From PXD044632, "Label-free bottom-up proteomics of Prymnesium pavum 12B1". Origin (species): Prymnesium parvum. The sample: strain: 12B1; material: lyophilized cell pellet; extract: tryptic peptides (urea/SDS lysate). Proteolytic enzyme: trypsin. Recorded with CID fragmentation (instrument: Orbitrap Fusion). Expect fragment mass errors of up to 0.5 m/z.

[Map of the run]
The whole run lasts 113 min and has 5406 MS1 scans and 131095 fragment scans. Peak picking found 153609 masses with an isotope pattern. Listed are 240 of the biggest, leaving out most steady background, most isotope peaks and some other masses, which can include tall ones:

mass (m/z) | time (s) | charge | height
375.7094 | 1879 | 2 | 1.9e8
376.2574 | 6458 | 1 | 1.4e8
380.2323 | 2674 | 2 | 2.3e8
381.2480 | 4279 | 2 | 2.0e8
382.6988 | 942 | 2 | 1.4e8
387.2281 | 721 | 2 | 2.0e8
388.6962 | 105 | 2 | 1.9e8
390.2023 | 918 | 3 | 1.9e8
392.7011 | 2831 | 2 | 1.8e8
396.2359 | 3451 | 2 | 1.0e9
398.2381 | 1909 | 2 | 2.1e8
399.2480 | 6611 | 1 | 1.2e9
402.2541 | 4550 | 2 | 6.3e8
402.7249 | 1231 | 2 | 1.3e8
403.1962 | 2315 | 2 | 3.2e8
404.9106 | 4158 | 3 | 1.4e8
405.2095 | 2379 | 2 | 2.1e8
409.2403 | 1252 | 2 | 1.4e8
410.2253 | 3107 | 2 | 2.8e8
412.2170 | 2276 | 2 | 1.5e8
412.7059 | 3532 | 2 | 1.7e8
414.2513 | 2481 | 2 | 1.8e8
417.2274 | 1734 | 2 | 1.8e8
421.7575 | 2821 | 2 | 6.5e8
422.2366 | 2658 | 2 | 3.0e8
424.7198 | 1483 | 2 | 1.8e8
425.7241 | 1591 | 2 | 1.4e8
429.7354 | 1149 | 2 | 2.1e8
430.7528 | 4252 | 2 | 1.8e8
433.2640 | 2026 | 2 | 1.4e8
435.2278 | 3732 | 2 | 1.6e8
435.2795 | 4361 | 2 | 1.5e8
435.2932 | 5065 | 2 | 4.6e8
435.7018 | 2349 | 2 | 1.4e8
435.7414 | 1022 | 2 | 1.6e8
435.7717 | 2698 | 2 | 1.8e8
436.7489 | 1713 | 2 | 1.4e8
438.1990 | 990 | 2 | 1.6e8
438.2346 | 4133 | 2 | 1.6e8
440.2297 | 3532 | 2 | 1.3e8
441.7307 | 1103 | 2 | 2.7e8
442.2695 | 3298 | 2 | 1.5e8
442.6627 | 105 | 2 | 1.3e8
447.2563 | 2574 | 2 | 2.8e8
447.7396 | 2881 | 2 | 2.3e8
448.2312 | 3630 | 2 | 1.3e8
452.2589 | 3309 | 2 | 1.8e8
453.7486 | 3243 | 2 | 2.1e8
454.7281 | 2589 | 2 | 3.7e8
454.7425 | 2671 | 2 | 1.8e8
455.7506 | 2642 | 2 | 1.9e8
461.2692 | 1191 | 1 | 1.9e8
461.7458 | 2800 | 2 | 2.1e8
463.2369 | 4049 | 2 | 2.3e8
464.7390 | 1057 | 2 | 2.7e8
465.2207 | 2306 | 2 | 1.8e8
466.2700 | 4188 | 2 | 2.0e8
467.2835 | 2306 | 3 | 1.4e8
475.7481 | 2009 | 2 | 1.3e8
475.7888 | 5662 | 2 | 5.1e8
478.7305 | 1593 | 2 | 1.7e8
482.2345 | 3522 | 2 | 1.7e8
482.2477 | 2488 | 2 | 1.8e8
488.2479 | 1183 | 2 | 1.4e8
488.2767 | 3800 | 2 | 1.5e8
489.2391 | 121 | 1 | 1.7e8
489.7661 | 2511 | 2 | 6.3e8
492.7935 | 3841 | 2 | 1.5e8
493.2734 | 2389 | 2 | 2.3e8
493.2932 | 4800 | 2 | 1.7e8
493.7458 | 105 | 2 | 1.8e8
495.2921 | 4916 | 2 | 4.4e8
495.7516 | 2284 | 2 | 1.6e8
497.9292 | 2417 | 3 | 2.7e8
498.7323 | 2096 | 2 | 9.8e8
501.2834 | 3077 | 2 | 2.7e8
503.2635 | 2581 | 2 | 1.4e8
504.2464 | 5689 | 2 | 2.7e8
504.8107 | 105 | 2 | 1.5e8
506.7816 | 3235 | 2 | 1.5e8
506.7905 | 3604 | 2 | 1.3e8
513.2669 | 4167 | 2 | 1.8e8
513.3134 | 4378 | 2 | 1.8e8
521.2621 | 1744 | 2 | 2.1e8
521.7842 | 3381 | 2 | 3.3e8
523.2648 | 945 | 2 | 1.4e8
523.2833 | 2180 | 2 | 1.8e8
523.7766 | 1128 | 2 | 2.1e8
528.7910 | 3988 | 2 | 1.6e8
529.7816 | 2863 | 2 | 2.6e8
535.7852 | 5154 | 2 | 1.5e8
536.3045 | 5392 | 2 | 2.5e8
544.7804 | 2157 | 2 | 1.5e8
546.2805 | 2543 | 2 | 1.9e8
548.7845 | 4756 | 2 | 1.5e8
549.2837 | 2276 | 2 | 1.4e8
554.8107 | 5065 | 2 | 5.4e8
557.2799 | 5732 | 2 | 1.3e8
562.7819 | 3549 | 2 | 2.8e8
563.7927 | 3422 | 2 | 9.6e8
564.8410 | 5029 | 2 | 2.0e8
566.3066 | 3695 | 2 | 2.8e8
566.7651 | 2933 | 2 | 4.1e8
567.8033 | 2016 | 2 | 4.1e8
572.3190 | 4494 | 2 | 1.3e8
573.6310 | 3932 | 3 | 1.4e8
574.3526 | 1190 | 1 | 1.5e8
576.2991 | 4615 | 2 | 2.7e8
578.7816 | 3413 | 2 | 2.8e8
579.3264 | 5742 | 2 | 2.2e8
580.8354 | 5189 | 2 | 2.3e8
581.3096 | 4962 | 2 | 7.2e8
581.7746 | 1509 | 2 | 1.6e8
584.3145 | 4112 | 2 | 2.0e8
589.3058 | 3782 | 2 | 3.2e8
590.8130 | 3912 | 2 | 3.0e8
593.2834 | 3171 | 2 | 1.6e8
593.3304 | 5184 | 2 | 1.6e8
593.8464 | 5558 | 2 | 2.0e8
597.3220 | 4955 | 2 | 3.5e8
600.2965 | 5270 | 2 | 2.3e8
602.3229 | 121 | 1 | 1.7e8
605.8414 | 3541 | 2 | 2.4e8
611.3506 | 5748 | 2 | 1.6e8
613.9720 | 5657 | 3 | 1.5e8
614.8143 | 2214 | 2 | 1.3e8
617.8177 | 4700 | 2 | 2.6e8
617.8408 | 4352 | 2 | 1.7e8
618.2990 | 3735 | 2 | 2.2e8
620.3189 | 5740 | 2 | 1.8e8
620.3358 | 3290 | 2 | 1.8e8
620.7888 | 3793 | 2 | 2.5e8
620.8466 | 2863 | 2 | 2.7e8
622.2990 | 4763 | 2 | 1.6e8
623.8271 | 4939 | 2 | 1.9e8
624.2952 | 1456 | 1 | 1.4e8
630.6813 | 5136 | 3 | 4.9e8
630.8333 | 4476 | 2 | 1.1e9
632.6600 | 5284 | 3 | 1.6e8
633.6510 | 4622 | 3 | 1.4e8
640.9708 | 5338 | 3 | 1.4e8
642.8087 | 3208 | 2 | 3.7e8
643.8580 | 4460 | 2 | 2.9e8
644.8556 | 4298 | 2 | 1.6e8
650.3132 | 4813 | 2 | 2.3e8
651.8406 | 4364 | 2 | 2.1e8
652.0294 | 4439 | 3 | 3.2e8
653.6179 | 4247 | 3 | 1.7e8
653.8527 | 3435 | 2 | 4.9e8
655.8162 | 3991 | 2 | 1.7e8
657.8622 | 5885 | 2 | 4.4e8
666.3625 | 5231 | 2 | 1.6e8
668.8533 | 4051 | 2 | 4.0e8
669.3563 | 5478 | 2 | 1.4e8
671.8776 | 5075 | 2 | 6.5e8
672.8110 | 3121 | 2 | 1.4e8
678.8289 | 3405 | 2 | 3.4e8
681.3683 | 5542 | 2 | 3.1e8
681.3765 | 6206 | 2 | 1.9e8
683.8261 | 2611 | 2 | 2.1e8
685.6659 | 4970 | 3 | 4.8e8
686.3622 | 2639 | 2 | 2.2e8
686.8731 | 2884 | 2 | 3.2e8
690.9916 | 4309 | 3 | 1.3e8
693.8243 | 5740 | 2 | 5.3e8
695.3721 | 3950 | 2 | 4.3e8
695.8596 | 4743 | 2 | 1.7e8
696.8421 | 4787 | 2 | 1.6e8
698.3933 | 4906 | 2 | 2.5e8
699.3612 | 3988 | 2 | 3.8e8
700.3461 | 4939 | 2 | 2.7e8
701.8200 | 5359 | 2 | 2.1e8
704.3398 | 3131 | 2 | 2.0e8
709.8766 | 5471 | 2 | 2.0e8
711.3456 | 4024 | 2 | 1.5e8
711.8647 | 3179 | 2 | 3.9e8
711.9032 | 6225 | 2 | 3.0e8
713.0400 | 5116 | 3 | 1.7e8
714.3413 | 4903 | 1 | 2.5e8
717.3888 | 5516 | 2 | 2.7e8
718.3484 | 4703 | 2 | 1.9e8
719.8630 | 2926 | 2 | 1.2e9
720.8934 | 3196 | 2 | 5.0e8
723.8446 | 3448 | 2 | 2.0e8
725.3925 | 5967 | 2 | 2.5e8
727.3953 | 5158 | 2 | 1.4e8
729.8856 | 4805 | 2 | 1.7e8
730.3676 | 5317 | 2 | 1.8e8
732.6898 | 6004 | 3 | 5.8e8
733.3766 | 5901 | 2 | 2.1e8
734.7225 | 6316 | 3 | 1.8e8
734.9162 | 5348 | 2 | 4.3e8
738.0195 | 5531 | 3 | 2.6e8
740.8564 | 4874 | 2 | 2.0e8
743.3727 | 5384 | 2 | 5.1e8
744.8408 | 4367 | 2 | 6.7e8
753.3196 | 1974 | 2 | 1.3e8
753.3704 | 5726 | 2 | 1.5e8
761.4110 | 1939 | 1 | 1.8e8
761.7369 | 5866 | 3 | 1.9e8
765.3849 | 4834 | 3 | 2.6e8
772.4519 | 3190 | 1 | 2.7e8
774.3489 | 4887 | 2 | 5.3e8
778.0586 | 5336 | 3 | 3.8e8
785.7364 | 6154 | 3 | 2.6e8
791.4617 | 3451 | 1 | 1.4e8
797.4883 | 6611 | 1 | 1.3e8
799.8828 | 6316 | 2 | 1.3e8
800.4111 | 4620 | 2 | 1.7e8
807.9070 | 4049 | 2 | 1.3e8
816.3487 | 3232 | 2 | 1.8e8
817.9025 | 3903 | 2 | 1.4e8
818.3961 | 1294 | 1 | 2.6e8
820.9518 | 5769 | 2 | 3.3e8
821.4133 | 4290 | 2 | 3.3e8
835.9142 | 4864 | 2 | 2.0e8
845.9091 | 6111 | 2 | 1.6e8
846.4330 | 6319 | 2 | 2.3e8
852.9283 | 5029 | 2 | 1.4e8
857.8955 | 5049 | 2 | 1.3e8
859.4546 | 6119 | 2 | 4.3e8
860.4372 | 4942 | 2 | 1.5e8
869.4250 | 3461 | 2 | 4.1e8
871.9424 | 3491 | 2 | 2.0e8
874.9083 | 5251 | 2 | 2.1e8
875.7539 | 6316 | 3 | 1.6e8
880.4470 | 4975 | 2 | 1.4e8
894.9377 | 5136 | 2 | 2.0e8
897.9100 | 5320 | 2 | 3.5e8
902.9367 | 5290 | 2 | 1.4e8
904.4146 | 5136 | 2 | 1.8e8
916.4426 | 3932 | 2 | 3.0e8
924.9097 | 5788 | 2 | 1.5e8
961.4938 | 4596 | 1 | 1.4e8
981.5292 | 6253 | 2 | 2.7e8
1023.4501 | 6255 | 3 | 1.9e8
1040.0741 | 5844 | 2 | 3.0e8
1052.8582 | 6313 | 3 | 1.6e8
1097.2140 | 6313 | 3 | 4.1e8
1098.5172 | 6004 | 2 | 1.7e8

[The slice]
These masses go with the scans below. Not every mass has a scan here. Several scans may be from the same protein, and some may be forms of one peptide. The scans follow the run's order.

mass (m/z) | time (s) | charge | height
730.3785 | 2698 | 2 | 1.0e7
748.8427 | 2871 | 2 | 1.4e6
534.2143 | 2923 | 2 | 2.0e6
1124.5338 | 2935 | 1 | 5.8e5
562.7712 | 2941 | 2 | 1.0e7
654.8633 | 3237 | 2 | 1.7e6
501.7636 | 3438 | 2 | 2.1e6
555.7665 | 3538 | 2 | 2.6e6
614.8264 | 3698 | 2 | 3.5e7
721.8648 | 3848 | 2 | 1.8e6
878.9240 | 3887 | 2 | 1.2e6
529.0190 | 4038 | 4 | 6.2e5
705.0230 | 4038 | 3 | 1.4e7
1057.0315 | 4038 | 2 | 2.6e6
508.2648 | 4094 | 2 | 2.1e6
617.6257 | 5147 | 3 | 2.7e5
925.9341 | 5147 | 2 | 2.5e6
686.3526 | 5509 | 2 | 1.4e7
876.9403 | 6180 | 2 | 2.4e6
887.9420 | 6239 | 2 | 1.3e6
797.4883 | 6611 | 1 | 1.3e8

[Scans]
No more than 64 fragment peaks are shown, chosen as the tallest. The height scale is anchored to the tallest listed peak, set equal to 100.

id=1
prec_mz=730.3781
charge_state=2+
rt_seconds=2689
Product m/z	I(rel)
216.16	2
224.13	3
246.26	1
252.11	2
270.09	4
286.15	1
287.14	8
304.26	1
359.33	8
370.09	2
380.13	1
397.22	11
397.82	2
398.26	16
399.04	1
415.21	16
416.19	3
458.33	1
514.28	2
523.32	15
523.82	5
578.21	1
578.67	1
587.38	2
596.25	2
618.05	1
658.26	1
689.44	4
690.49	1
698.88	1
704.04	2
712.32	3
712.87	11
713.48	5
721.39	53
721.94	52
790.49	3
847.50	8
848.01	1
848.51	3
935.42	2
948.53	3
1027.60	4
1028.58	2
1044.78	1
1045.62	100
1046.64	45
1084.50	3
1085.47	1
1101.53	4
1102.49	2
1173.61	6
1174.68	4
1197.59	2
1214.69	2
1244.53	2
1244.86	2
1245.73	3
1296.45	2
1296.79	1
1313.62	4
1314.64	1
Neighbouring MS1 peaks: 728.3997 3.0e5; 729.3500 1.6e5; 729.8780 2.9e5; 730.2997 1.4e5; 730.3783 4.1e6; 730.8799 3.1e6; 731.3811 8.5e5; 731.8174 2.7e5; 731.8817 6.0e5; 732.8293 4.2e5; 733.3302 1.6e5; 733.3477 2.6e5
Putative peptide: QSAQPTGTC(cam)AVLVK
Confidence: very strong, 99%
Assignments: [(359.33, "y3"), (458.33, "y4"), (689.44, "y6"), (790.49, "y7"), (847.50, "y8"), (948.53, "y9"), (1045.62, "y10"), (523.32, "y10++"), (1173.61, "y11"), (216.16, "b2"), (287.14, "b3"), (415.21, "b4"), (1101.53, "b11"), (1027.60, "y10-H2O"), (514.28, "y10-H2O++"), (270.09, "b3-NH3"), (397.22, "b4-H2O"), (398.26, "b4-NH3"), (1084.50, "b11-NH3"), (721.39, "parent-H2O++"), (416.19, "b4 isotope"), (690.49, "y6 isotope"), (1046.64, "y10 isotope"), (1085.47, "b11-NH3 isotope"), (1102.49, "b11 isotope"), (1174.68, "y11 isotope")]

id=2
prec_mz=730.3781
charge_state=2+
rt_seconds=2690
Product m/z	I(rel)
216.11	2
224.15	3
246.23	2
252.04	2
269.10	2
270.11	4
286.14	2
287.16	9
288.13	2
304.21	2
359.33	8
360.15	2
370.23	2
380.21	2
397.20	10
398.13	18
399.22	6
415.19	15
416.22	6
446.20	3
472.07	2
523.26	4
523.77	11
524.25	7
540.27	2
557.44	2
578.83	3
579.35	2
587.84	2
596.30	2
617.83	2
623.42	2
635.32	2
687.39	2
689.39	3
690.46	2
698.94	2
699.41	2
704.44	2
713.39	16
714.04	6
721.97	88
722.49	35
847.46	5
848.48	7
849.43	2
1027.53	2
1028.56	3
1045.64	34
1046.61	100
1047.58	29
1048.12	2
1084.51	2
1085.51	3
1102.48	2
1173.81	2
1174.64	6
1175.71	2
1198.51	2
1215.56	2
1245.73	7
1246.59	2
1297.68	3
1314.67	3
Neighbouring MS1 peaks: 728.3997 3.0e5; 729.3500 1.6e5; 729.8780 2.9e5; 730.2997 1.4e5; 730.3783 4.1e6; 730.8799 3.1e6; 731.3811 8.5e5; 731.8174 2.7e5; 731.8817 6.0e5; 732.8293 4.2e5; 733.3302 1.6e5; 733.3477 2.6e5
Same precursor as scan 1 and at about the same time. The peaks in common include that scan's b2, b3, b4, y3, y6, y8, y10 and y10++.
Putative peptide: QSAQPTGTC(cam)AVLVK
Confidence: very strong, 99%
Assignments: [(246.23, "y2"), (359.33, "y3"), (689.39, "y6"), (847.46, "y8"), (1045.64, "y10"), (523.77, "y10++"), (216.11, "b2"), (287.16, "b3"), (415.19, "b4"), (1028.56, "y10-NH3"), (1314.67, "y13-NH3"), (269.10, "b3-H2O"), (270.11, "b3-NH3"), (397.20, "b4-H2O"), (398.13, "b4-NH3"), (596.30, "b6-NH3"), (1084.51, "b11-NH3"), (360.15, "y3 isotope"), (399.22, "b4-NH3 isotope")]

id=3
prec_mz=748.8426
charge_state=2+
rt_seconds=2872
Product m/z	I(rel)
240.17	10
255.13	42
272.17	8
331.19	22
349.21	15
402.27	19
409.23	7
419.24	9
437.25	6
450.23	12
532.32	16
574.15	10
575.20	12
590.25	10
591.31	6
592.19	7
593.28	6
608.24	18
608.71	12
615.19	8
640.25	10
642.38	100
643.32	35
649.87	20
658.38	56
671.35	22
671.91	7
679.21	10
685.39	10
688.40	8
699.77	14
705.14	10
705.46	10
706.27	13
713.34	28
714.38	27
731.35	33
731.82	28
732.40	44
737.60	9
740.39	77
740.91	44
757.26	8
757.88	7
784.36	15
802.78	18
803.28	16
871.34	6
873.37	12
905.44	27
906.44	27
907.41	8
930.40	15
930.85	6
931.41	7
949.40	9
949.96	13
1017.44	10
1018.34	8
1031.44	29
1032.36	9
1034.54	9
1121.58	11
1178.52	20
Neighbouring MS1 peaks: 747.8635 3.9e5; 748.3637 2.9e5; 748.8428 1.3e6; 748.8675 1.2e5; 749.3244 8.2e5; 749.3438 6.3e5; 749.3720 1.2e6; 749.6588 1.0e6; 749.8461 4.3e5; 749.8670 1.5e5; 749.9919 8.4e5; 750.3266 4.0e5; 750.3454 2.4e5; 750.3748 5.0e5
Putative peptide: VGYGSQSLDAEDGAK
Confidence: strong, 90%
Assignments: [(590.25, "y6"), (705.14, "y7"), (905.44, "y9"), (592.19, "b6"), (679.21, "b7"), (574.15, "b6-H2O"), (575.20, "b6-NH3"), (349.21, "a4")]

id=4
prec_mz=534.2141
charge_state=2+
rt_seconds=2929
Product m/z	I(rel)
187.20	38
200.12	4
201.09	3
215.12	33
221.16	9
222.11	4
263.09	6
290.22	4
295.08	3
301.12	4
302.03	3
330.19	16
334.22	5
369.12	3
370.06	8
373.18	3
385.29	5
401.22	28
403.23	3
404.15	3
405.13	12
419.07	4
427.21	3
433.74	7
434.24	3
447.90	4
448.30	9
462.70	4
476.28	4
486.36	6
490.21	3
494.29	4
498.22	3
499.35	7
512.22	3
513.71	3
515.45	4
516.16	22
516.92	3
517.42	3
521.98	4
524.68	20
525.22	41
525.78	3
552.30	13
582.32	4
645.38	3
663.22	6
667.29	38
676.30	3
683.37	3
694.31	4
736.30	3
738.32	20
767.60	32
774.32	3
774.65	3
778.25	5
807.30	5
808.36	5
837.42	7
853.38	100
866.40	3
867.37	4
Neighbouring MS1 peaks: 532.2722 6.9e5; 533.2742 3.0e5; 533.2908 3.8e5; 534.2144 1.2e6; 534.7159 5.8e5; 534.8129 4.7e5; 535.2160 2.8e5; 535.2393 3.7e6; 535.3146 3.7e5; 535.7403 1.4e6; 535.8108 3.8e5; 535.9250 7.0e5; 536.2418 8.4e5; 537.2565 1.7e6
Putative peptide: DVDADFDDR
Confidence: very strong, 99%
Assignments: [(290.22, "y2"), (405.13, "y3"), (552.30, "y4"), (667.29, "y5"), (738.32, "y6"), (370.06, "y6++"), (853.38, "y7"), (215.12, "b2"), (330.19, "b3"), (401.22, "b4"), (516.16, "b5"), (663.22, "b6"), (778.25, "b7"), (498.22, "b5-H2O"), (187.20, "a2"), (373.18, "a4"), (525.22, "parent-H2O++")]

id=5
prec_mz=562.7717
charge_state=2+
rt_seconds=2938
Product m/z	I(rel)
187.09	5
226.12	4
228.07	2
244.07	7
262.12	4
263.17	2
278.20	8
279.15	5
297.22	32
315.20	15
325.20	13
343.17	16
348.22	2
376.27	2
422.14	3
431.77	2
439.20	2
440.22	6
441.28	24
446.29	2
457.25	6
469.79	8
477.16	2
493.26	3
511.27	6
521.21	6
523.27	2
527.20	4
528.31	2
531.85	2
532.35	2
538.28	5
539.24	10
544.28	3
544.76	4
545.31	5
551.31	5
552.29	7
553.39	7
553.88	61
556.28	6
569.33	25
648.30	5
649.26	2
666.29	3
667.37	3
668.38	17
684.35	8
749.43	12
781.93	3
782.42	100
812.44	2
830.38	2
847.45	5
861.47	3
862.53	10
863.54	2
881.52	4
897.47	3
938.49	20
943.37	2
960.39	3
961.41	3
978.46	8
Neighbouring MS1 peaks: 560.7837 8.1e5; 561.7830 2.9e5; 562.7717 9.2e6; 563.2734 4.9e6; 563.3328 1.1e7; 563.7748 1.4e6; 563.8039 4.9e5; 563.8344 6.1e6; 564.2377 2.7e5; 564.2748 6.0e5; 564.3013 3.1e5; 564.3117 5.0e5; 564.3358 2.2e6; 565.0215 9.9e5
Putative peptide: ADGVNVQYMK
Confidence: very strong, 99%
Assignments: [(278.20, "y2"), (441.28, "y3"), (569.33, "y4"), (668.38, "y5"), (782.42, "y6"), (881.52, "y7"), (938.49, "y8"), (469.79, "y8++"), (187.09, "b2"), (244.07, "b3"), (343.17, "b4"), (457.25, "b5"), (556.28, "b6"), (684.35, "b7"), (847.45, "b8"), (978.46, "b9"), (551.31, "y4-H2O"), (552.29, "y4-NH3"), (226.12, "b3-H2O"), (325.20, "b4-H2O"), (439.20, "b5-H2O"), (440.22, "b5-NH3"), (538.28, "b6-H2O"), (539.24, "b6-NH3"), (666.29, "b7-H2O"), (667.37, "b7-NH3"), (830.38, "b8-NH3"), (960.39, "b9-H2O"), (961.41, "b9-NH3"), (315.20, "a4"), (553.88, "parent-H2O++")]

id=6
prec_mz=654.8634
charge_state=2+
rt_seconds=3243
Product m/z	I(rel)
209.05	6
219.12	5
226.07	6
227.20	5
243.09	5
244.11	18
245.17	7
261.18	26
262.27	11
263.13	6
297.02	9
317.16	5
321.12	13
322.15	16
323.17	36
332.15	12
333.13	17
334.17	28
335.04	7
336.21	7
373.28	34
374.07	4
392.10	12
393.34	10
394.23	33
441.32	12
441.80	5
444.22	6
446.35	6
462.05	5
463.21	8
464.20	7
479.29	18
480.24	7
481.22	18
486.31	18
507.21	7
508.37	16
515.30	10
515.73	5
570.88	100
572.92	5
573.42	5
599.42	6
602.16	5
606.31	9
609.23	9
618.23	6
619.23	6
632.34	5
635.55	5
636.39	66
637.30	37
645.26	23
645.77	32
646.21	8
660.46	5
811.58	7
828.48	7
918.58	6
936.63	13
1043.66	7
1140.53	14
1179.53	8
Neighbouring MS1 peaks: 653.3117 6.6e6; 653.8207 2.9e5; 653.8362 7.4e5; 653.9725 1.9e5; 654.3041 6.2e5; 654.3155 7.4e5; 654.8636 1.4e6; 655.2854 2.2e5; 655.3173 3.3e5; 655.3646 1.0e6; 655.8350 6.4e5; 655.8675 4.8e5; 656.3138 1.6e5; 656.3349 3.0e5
Putative peptide: PAPSQQTLLPTR
Confidence: very strong, 99%
Assignments: [(373.28, "y3"), (486.31, "y4"), (599.42, "y5"), (828.48, "y7"), (1043.66, "y9"), (1140.53, "y10"), (570.88, "y10++"), (606.31, "y11++"), (481.22, "b5"), (609.23, "b6"), (936.63, "b9"), (811.58, "y7-NH3"), (463.21, "b5-H2O"), (918.58, "b9-H2O"), (645.77, "parent-H2O++")]

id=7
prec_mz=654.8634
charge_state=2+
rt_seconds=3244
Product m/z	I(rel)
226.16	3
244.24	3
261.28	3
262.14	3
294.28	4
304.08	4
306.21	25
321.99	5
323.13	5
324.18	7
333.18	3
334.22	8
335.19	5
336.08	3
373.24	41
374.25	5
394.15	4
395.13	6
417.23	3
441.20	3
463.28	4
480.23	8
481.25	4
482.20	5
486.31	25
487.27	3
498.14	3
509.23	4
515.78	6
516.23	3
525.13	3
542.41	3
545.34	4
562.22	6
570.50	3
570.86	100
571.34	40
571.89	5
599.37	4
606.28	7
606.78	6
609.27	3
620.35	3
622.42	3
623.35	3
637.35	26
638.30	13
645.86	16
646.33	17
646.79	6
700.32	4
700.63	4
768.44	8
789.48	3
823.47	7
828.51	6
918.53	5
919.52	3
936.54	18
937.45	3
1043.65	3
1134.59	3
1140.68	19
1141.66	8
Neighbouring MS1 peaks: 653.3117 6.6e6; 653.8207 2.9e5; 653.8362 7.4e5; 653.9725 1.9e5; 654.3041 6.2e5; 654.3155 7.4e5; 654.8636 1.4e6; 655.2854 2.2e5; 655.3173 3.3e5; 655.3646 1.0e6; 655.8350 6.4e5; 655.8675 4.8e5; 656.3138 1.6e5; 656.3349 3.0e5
Same precursor as scan 6 and at about the same time. The peaks in common include that scan's b9, y3, y4, y5, y7, y9, y10 and y10++.
Putative peptide: PAPSQQTLLPTR
Confidence: very strong, 99%
Assignments: [(373.24, "y3"), (486.31, "y4"), (599.37, "y5"), (828.51, "y7"), (1043.65, "y9"), (1140.68, "y10"), (570.86, "y10++"), (609.27, "b6"), (823.47, "b8"), (936.54, "b9"), (1134.59, "b11"), (463.28, "b5-H2O"), (918.53, "b9-H2O"), (645.86, "parent-H2O++"), (374.25, "y3 isotope"), (487.27, "y4 isotope"), (937.45, "b9 isotope"), (1141.66, "y10 isotope")]

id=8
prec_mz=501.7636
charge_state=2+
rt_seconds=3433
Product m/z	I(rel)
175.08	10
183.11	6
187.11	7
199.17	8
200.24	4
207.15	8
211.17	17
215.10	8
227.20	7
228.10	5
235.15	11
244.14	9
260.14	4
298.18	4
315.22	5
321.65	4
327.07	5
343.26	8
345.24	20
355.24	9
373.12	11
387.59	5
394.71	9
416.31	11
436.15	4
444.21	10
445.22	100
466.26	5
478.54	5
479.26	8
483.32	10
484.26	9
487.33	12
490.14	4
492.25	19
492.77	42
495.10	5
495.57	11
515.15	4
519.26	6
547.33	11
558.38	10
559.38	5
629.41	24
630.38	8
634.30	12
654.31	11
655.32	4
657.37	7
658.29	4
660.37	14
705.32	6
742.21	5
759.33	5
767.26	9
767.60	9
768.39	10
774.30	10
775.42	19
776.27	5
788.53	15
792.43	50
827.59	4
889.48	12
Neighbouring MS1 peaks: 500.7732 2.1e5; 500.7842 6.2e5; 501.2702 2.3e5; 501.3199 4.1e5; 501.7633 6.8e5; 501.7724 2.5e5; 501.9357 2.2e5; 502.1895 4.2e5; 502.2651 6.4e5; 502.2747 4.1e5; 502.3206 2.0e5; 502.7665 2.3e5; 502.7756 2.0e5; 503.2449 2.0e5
Putative peptide: LPSADGFAPK
Confidence: very strong, 99%
Assignments: [(244.14, "y2"), (315.22, "y3"), (519.26, "y5"), (260.14, "y5++"), (634.30, "y6"), (705.32, "y7"), (792.43, "y8"), (889.48, "y9"), (445.22, "y9++"), (211.17, "b2"), (759.33, "b8"), (227.20, "y2-NH3"), (444.21, "y4-H2O"), (775.42, "y8-NH3"), (466.26, "b5-H2O"), (183.11, "a2"), (492.77, "parent-H2O++"), (776.27, "y8-NH3 isotope")]

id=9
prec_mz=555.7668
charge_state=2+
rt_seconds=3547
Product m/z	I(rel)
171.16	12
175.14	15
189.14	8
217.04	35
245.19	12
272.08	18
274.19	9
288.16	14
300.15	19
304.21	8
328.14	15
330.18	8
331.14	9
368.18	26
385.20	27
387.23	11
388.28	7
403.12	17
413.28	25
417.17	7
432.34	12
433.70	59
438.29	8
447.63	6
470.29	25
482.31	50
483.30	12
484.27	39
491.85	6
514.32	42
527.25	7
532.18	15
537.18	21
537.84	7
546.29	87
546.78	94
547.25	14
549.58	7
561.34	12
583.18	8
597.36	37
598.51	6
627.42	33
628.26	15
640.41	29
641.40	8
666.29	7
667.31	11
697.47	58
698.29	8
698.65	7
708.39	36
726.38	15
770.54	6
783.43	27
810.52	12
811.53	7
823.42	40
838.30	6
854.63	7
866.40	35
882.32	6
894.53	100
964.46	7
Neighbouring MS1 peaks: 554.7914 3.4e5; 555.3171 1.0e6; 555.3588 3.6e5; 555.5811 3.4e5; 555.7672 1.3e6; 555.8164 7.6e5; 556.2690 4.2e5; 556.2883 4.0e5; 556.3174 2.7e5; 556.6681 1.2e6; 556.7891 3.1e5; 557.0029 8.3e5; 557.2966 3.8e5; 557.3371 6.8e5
Putative peptide: TDADFETLAK
Confidence: very strong, 99%
Assignments: [(331.14, "y3"), (432.34, "y4"), (561.34, "y5"), (708.39, "y6"), (823.42, "y7"), (894.53, "y8"), (217.04, "b2"), (288.16, "b3"), (403.12, "b4"), (964.46, "b9"), (385.20, "b4-H2O"), (532.18, "b5-H2O"), (189.14, "a2"), (546.78, "parent-H2O++")]

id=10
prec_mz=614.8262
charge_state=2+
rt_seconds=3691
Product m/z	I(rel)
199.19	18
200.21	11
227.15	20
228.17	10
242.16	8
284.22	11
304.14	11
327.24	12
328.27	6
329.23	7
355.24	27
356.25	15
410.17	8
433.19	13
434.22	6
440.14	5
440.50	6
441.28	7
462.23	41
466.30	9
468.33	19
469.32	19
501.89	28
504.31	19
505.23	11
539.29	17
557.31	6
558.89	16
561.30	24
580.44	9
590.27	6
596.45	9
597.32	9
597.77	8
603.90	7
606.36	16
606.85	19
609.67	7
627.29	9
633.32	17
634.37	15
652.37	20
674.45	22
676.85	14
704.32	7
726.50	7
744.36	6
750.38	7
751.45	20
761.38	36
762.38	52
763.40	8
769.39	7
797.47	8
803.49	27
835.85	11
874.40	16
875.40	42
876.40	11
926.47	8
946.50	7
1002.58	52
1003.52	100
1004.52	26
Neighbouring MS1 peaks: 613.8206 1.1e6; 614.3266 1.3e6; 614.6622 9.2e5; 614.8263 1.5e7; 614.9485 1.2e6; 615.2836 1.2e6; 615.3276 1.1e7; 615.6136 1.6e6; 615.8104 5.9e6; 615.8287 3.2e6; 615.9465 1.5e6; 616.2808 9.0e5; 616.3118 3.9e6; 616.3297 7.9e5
Putative peptide: LALQLEQEER
Confidence: weak, 55%
Not ruled out: LLAQLEQEER (very weak, 20%)
The peaks leave doubt about the order of one residue pair.
Assignments, taking the likeliest candidate: [(304.14, "y2"), (433.19, "y3"), (561.30, "y4"), (803.49, "y6"), (466.30, "y7++"), (539.29, "b5")]

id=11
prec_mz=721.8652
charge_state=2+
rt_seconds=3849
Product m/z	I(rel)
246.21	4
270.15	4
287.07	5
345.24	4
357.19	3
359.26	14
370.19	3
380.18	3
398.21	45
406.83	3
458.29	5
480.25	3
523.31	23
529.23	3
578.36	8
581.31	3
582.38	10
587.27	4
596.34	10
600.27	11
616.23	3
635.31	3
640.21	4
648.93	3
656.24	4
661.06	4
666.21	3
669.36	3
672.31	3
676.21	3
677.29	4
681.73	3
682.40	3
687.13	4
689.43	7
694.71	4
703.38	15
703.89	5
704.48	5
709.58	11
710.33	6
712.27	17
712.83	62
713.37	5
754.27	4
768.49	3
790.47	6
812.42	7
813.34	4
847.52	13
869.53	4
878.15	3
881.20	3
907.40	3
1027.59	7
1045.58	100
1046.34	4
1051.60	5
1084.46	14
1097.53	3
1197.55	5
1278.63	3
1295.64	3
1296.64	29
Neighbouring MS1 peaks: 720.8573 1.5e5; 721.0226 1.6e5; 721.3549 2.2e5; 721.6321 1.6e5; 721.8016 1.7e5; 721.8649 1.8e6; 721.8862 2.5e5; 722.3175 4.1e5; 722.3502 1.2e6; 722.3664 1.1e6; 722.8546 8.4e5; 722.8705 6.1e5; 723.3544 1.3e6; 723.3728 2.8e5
Compared with scan 1, this peptide measures about 17.03 Da lighter. Shared peaks include that scan's y3, y4, y6, y7, y8, y10 and y10++. Moved by the same mass: that scan's b3 to 270.15, b4 to 398.21, b11 to 1084.46.
Putative peptide: (pyro)-QSAQPTGTC(cam)AVLVK
Confidence: very strong, 99%
Assignments: [(246.21, "y2"), (359.26, "y3"), (458.29, "y4"), (689.43, "y6"), (790.47, "y7"), (847.52, "y8"), (1045.58, "y10"), (523.31, "y10++"), (270.15, "b3"), (398.21, "b4"), (596.34, "b6"), (754.27, "b8"), (1084.46, "b11"), (1197.55, "b12"), (1296.64, "b13"), (672.31, "y6-NH3"), (1027.59, "y10-H2O"), (380.18, "b4-H2O"), (635.31, "b7-H2O"), (1278.63, "b13-H2O"), (370.19, "a4"), (578.36, "b6-H2O or y11-H2O++"), (712.83, "parent-H2O++")]

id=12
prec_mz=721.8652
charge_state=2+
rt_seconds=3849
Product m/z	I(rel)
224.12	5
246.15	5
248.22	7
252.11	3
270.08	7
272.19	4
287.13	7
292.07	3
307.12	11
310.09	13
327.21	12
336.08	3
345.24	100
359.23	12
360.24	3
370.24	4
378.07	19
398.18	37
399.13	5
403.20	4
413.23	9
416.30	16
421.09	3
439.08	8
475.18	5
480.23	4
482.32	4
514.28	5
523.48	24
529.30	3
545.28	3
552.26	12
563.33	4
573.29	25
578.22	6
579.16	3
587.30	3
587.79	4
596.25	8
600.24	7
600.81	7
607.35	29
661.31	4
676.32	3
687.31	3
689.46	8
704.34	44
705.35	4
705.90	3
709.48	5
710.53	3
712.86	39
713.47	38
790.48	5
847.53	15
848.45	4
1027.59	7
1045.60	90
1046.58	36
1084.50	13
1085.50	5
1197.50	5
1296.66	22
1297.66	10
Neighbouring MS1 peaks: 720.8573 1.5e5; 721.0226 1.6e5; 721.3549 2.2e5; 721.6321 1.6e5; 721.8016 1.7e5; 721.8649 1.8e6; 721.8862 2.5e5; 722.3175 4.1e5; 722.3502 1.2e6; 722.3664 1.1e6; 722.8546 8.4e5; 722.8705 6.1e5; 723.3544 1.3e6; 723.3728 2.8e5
The same precursor as scan 11 and at about the same time. Recurring here: that scan's b13, y2, y3, y6, y7, y8, y10 and y10++.
Putative peptide: (pyro)-QSAQPTGTC(cam)AVLVK
Confidence: very strong, 99%
Assignments: [(246.15, "y2"), (359.23, "y3"), (529.30, "y5"), (689.46, "y6"), (790.48, "y7"), (847.53, "y8"), (1045.60, "y10"), (523.48, "y10++"), (587.30, "y11++"), (270.08, "b3"), (398.18, "b4"), (596.25, "b6"), (1084.50, "b11"), (1197.50, "b12"), (1296.66, "b13"), (1027.59, "y10-H2O"), (252.11, "b3-H2O"), (578.22, "b6-H2O"), (370.24, "a4"), (712.86, "parent-H2O++"), (360.24, "y3 isotope"), (399.13, "b4 isotope"), (579.16, "b6-H2O isotope"), (848.45, "y8 isotope"), (1046.58, "y10 isotope"), (1085.50, "b11 isotope"), (1297.66, "b13 isotope")]

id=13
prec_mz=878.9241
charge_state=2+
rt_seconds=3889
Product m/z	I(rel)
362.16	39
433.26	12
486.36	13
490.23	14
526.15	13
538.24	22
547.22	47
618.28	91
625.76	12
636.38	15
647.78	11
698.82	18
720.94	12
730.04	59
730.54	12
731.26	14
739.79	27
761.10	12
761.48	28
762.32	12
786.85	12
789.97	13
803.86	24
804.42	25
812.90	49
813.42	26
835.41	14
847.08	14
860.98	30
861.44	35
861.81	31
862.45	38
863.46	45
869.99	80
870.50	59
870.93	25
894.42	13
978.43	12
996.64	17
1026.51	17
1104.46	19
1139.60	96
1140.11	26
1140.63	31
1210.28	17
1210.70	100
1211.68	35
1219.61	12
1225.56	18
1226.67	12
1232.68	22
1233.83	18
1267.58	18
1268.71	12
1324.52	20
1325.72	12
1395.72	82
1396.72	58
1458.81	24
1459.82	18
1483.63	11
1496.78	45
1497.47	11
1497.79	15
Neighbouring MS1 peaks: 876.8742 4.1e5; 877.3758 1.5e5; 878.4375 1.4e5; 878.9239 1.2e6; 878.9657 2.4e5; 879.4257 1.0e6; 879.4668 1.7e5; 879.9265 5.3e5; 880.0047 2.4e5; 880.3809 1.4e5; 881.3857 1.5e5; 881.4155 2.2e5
Putative peptide: LADTHPVEYIAGGATQN
Confidence: very strong, 99%
Assignments: [(362.16, "y3"), (433.26, "y4"), (490.23, "y5"), (547.22, "y6"), (618.28, "y7"), (894.42, "y9"), (1219.61, "y12"), (786.85, "y15++"), (538.24, "b5"), (863.46, "b8"), (1026.51, "b9"), (1139.60, "b10"), (1210.70, "b11"), (1267.58, "b12"), (1395.72, "b14"), (1496.78, "b15"), (812.90, "b16++"), (835.41, "a8"), (869.99, "parent-H2O++"), (1211.68, "b11 isotope"), (1268.71, "b12 isotope"), (1396.72, "b14 isotope")]

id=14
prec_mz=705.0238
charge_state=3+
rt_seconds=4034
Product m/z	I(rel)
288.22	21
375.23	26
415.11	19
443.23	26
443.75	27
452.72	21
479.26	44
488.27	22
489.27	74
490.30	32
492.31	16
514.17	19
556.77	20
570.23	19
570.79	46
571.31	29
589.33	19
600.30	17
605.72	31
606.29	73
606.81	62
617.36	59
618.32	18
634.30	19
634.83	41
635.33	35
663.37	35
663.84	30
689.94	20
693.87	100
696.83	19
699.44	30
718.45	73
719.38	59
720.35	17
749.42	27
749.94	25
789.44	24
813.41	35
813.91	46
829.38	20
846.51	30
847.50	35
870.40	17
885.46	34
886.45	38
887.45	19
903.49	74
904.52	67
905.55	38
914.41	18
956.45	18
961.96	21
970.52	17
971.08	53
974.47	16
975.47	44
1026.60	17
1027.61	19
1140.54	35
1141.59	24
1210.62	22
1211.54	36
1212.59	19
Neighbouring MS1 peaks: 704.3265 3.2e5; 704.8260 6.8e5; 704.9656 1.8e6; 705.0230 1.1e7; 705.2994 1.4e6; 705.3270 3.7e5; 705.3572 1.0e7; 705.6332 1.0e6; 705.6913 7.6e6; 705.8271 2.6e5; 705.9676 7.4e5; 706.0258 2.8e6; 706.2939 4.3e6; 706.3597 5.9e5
Relative to scan 13, the neutral mass is about 356.22 Da heavier. Recurring here: scan 13's b9 and b11. Shifted by that mass: that scan's y3 to 718.45 (y6 here), y4 to 789.44 (y7 here), y5 to 846.51 (y8 here), y6 to 903.49 (y9 here), y7 to 974.47 (y10 here).
Putative peptide: LADTHPVEYIAGGATQNSIR
Confidence: very strong, 99%
Assignments: [(288.22, "y2"), (375.23, "y3"), (489.27, "y4"), (617.36, "y5"), (718.45, "y6"), (789.44, "y7"), (846.51, "y8"), (903.49, "y9"), (974.47, "y10"), (635.33, "b6"), (1026.60, "b9"), (570.79, "b10++"), (1210.62, "b11"), (606.29, "b11++"), (634.30, "b12++"), (870.40, "b17++"), (600.30, "y5-NH3"), (699.44, "parent-H2O+++"), (490.30, "y4 isotope"), (618.32, "y5 isotope")]

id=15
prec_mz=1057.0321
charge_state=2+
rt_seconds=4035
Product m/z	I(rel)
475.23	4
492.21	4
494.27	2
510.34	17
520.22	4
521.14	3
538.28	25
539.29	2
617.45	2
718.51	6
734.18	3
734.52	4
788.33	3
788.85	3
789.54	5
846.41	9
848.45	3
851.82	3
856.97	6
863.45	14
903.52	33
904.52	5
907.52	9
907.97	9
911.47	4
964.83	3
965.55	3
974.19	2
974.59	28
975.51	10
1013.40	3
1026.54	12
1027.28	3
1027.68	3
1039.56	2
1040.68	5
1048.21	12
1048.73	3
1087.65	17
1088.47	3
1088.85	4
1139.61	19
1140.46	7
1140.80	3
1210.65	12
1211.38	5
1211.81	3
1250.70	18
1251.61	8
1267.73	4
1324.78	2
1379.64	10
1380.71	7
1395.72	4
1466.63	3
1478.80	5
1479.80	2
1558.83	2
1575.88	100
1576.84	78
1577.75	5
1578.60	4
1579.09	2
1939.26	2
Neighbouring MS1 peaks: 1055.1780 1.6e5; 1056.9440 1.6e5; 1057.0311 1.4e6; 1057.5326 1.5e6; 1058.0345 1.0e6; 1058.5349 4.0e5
The same neutral mass as scan 14, at another charge and at about the same time. Shared peaks include that scan's b9, b11, y6, y7, y8, y9 and y10.
Putative peptide: LADTHPVEYIAGGATQNSIR
Confidence: very strong, 99%
Assignments: [(718.51, "y6"), (789.54, "y7"), (846.41, "y8"), (903.52, "y9"), (974.59, "y10"), (1087.65, "y11"), (1250.70, "y12"), (1379.64, "y13"), (1575.88, "y15"), (856.97, "y16++"), (907.52, "y17++"), (538.28, "b5"), (734.52, "b7"), (863.45, "b8"), (1026.54, "b9"), (1139.61, "b10"), (1210.65, "b11"), (1267.73, "b12"), (1324.78, "b13"), (1395.72, "b14"), (1558.83, "y15-NH3"), (520.22, "b5-H2O"), (510.34, "a5"), (1048.21, "parent-H2O++"), (539.29, "b5 isotope"), (904.52, "y9 isotope"), (975.51, "y10 isotope"), (1088.47, "y11 isotope"), (1140.46, "b10 isotope"), (1251.61, "y12 isotope"), (1380.71, "y13 isotope"), (1576.84, "y15 isotope")]

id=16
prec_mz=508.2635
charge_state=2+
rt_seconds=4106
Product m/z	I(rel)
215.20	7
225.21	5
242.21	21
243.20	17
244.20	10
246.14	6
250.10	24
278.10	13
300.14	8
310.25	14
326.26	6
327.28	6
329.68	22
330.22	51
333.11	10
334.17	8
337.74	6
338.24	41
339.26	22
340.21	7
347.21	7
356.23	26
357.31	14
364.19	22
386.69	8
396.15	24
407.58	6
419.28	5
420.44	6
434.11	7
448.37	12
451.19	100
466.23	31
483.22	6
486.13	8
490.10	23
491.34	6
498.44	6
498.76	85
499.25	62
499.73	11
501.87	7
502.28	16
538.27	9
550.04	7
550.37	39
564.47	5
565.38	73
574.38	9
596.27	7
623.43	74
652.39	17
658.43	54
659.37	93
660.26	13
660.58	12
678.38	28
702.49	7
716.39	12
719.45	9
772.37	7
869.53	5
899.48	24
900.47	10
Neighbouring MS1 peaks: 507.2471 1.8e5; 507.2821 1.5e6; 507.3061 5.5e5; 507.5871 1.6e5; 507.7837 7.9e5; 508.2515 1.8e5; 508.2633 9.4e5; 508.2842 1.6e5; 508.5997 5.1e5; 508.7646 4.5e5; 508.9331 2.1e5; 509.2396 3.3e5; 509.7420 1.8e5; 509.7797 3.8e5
Putative peptide: (pyro)-QIIQVSGC(cam)K
Confidence: very strong, 99%
Assignments: [(364.19, "y3"), (451.19, "y4"), (550.37, "y5"), (678.38, "y6"), (396.15, "y7++"), (225.21, "b2"), (338.24, "b3"), (466.23, "b4"), (565.38, "b5"), (652.39, "b6"), (869.53, "b8"), (347.21, "y3-NH3"), (434.11, "y4-NH3"), (448.37, "b4-H2O"), (310.25, "a3"), (499.25, "parent-H2O++")]

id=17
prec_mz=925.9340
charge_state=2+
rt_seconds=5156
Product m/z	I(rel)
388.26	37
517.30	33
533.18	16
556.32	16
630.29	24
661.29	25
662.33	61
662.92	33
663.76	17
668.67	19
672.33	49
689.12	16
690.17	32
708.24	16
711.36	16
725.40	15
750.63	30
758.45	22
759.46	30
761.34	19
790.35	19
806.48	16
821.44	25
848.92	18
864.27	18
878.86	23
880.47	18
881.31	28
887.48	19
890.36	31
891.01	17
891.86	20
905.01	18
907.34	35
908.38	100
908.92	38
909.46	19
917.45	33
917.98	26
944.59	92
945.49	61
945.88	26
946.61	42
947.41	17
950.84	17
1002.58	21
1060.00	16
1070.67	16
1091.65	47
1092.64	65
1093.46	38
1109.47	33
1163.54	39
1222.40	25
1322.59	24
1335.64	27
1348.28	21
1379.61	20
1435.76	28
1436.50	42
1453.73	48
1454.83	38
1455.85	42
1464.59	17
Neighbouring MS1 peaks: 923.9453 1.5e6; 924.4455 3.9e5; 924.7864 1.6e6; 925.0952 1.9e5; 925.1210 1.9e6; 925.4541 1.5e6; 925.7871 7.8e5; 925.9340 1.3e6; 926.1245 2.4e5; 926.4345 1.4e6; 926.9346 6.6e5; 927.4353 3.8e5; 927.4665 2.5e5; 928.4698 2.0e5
Putative peptide: VGC(cam)VGTDAFGEQIEAAAR
Confidence: very strong, 99%
Assignments: [(388.26, "y4"), (517.30, "y5"), (630.29, "y6"), (758.45, "y7"), (887.48, "y8"), (944.59, "y9"), (1091.65, "y10"), (690.17, "y13++"), (1435.76, "y14"), (907.34, "b9"), (556.32, "b6-H2O"), (661.29, "a7"), (945.49, "y9 isotope")]

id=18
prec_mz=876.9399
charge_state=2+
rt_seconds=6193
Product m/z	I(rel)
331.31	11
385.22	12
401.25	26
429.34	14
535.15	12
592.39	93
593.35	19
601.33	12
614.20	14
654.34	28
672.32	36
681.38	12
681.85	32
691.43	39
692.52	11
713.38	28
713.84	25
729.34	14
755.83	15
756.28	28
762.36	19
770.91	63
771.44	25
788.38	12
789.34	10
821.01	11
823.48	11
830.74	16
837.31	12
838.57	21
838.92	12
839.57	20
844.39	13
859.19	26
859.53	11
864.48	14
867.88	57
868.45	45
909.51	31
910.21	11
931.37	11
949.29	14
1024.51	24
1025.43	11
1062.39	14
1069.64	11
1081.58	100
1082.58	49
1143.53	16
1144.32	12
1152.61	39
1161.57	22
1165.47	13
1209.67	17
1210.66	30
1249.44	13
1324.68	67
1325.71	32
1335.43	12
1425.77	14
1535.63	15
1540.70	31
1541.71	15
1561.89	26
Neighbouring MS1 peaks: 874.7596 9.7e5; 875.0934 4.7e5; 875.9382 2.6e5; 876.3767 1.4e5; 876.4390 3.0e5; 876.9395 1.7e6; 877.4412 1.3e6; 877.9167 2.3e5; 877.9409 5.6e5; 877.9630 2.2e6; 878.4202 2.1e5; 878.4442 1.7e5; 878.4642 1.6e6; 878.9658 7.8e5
Putative peptide: LVDTN(deam)GAGDAFVGGFLAK
Confidence: strong, 95%
Assignments: [(331.31, "y3"), (592.39, "y6"), (691.43, "y7"), (838.57, "y8"), (909.51, "y9"), (1024.51, "y10"), (1081.58, "y11"), (1152.61, "y12"), (1209.67, "y13"), (1324.68, "y14"), (1425.77, "y15"), (713.38, "y15++"), (1540.70, "y16"), (770.91, "y16++"), (429.34, "b4"), (601.33, "b6"), (672.32, "b7"), (729.34, "b8"), (844.39, "b9"), (1062.39, "b11"), (1161.57, "b12"), (1535.63, "b16"), (654.34, "b7-H2O"), (1143.53, "b12-H2O"), (401.25, "a4"), (867.88, "parent-H2O++"), (593.35, "y6 isotope"), (692.52, "y7 isotope"), (1025.43, "y10 isotope"), (1082.58, "y11 isotope"), (1325.71, "y14 isotope"), (1541.71, "y16 isotope")]

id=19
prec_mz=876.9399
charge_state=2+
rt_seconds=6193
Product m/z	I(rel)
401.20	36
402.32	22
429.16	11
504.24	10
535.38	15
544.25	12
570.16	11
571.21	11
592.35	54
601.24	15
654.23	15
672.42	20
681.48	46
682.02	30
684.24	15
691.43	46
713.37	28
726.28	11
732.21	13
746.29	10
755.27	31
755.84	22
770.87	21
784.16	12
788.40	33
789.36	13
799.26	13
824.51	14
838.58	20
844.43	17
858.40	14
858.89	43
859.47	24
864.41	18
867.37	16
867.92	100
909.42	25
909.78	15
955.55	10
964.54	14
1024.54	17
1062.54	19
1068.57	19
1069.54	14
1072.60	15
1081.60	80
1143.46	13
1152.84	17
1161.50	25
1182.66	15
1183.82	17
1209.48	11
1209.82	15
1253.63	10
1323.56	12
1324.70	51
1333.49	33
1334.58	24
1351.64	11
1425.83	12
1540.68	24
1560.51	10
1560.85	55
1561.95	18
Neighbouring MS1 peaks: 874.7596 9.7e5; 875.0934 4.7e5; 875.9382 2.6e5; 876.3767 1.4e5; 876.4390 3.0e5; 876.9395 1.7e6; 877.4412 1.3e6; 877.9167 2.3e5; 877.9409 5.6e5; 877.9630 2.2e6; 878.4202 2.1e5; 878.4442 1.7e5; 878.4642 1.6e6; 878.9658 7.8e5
Same precursor as scan 18 and at about the same time. Shared peaks include scan 18's y11, y12, y13, y14, y15, y15++, y16 and y16++.
Putative peptide: LVDTN(deam)GAGDAFVGGFLAK
Confidence: very strong, 99%
Assignments: [(535.38, "y5"), (592.35, "y6"), (691.43, "y7"), (838.58, "y8"), (909.42, "y9"), (1024.54, "y10"), (1081.60, "y11"), (1152.84, "y12"), (1209.82, "y13"), (1324.70, "y14"), (1425.83, "y15"), (713.37, "y15++"), (1540.68, "y16"), (770.87, "y16++"), (429.16, "b4"), (544.25, "b5"), (601.24, "b6"), (672.42, "b7"), (844.43, "b9"), (1062.54, "b11"), (1161.50, "b12"), (654.23, "b7-H2O"), (1143.46, "b12-H2O"), (401.20, "a4"), (867.92, "parent-H2O++")]

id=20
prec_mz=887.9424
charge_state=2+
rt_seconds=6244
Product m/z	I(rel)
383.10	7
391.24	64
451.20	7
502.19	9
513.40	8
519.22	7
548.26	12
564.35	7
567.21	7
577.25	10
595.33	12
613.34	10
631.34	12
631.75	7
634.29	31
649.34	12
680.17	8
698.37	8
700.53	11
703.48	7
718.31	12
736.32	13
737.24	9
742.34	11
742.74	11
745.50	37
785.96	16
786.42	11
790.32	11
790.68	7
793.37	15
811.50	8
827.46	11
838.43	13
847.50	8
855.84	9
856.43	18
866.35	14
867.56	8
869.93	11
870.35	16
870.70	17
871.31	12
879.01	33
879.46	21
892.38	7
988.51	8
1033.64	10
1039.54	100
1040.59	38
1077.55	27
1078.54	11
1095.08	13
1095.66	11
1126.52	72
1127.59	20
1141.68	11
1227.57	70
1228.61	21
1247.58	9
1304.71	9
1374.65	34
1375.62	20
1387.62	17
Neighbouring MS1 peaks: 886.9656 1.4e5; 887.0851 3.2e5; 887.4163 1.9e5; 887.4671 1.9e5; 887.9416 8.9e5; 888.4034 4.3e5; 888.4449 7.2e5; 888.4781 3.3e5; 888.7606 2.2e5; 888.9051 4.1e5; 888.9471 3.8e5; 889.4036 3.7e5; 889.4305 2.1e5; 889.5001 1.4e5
Putative peptide: VSTLFTSPAEFEGYVK
Confidence: very strong, 99%
Assignments: [(595.33, "y5"), (742.34, "y6"), (1039.54, "y9"), (1126.52, "y10"), (1227.57, "y11"), (1374.65, "y12"), (838.43, "y15++"), (548.26, "b5"), (649.34, "b6"), (736.32, "b7"), (1033.64, "b10"), (391.24, "y3-H2O"), (577.25, "y5-H2O"), (383.10, "b4-H2O"), (631.34, "b6-H2O"), (718.31, "b7-H2O"), (879.01, "parent-H2O++"), (1040.59, "y9 isotope"), (1127.59, "y10 isotope"), (1228.61, "y11 isotope"), (1375.62, "y12 isotope")]

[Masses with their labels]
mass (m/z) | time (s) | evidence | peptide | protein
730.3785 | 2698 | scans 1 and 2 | QSAQPTGTC(cam)AVLVK | Adenosine kinase (A0AB34JEE0)
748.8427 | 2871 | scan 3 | VGYGSQSLDAEDGAK | V-type proton ATPase subunit a (A0AB34K727)
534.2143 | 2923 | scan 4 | DVDADFDDR | Eukaryotic translation initiation factor 3 30 kDa subunit (A0AB34IJ95)
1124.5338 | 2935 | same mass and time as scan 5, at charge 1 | ADGVNVQYMK | Adenosine kinase (A0AB34JEE0)
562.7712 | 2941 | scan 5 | ADGVNVQYMK | Adenosine kinase (A0AB34JEE0)
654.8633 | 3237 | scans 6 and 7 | PAPSQQTLLPTR | Glycosyltransferase family 28 N-terminal domain-containing protein (A0AB34J427)
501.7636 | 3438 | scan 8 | LPSADGFAPK | Eukaryotic translation initiation factor 3 30 kDa subunit (A0AB34IJ95)
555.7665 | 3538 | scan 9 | TDADFETLAK | Eukaryotic translation initiation factor 3 30 kDa subunit (A0AB34IJ95)
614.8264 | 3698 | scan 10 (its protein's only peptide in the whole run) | LALQLEQEER (uncertain) | PHD-type domain-containing protein (A0AB34JYD1), if the peptide is right (rests on one peptide)
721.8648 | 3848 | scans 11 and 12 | (pyro)-QSAQPTGTC(cam)AVLVK | Adenosine kinase (A0AB34JEE0)
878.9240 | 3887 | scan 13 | LADTHPVEYIAGGATQN | Adenosine kinase (A0AB34JEE0)
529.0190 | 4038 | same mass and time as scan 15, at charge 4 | LADTHPVEYIAGGATQNSIR | Adenosine kinase (A0AB34JEE0)
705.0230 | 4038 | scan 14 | LADTHPVEYIAGGATQNSIR | Adenosine kinase (A0AB34JEE0)
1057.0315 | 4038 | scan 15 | LADTHPVEYIAGGATQNSIR | Adenosine kinase (A0AB34JEE0)
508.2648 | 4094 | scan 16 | (pyro)-QIIQVSGC(cam)K | Adenosine kinase (A0AB34JEE0)
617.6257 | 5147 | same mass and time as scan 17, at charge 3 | VGC(cam)VGTDAFGEQIEAAAR | Adenosine kinase (A0AB34JEE0)
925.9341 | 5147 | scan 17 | VGC(cam)VGTDAFGEQIEAAAR | Adenosine kinase (A0AB34JEE0)
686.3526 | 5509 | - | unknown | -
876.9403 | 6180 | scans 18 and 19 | LVDTN(deam)GAGDAFVGGFLAK | Adenosine kinase (A0AB34JEE0)
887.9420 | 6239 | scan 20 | VSTLFTSPAEFEGYVK | V-type proton ATPase subunit a (A0AB34K727)
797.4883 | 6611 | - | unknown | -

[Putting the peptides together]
- Scans 1, 2, 5, 11, 12, 13, 14, 15, 16, 17, 18 and 19: 7 peptides of Adenosine kinase (AB1Y20_022807, A0AB34JEE0). These scans cover residues 52-71, 86-127, 289-306 and 326-334 of its 342 residues.
- Scans 3 and 20: 2 peptides of V-type proton ATPase subunit a (AB1Y20_010130, A0AB34K727). These scans cover residues 141-155 and 338-353 of its 355 residues.
- Scans 4, 8 and 9: 3 peptides of Eukaryotic translation initiation factor 3 30 kDa subunit (AB1Y20_012717, A0AB34IJ95). These scans cover residues 127-146 and 222-230 of its 238 residues.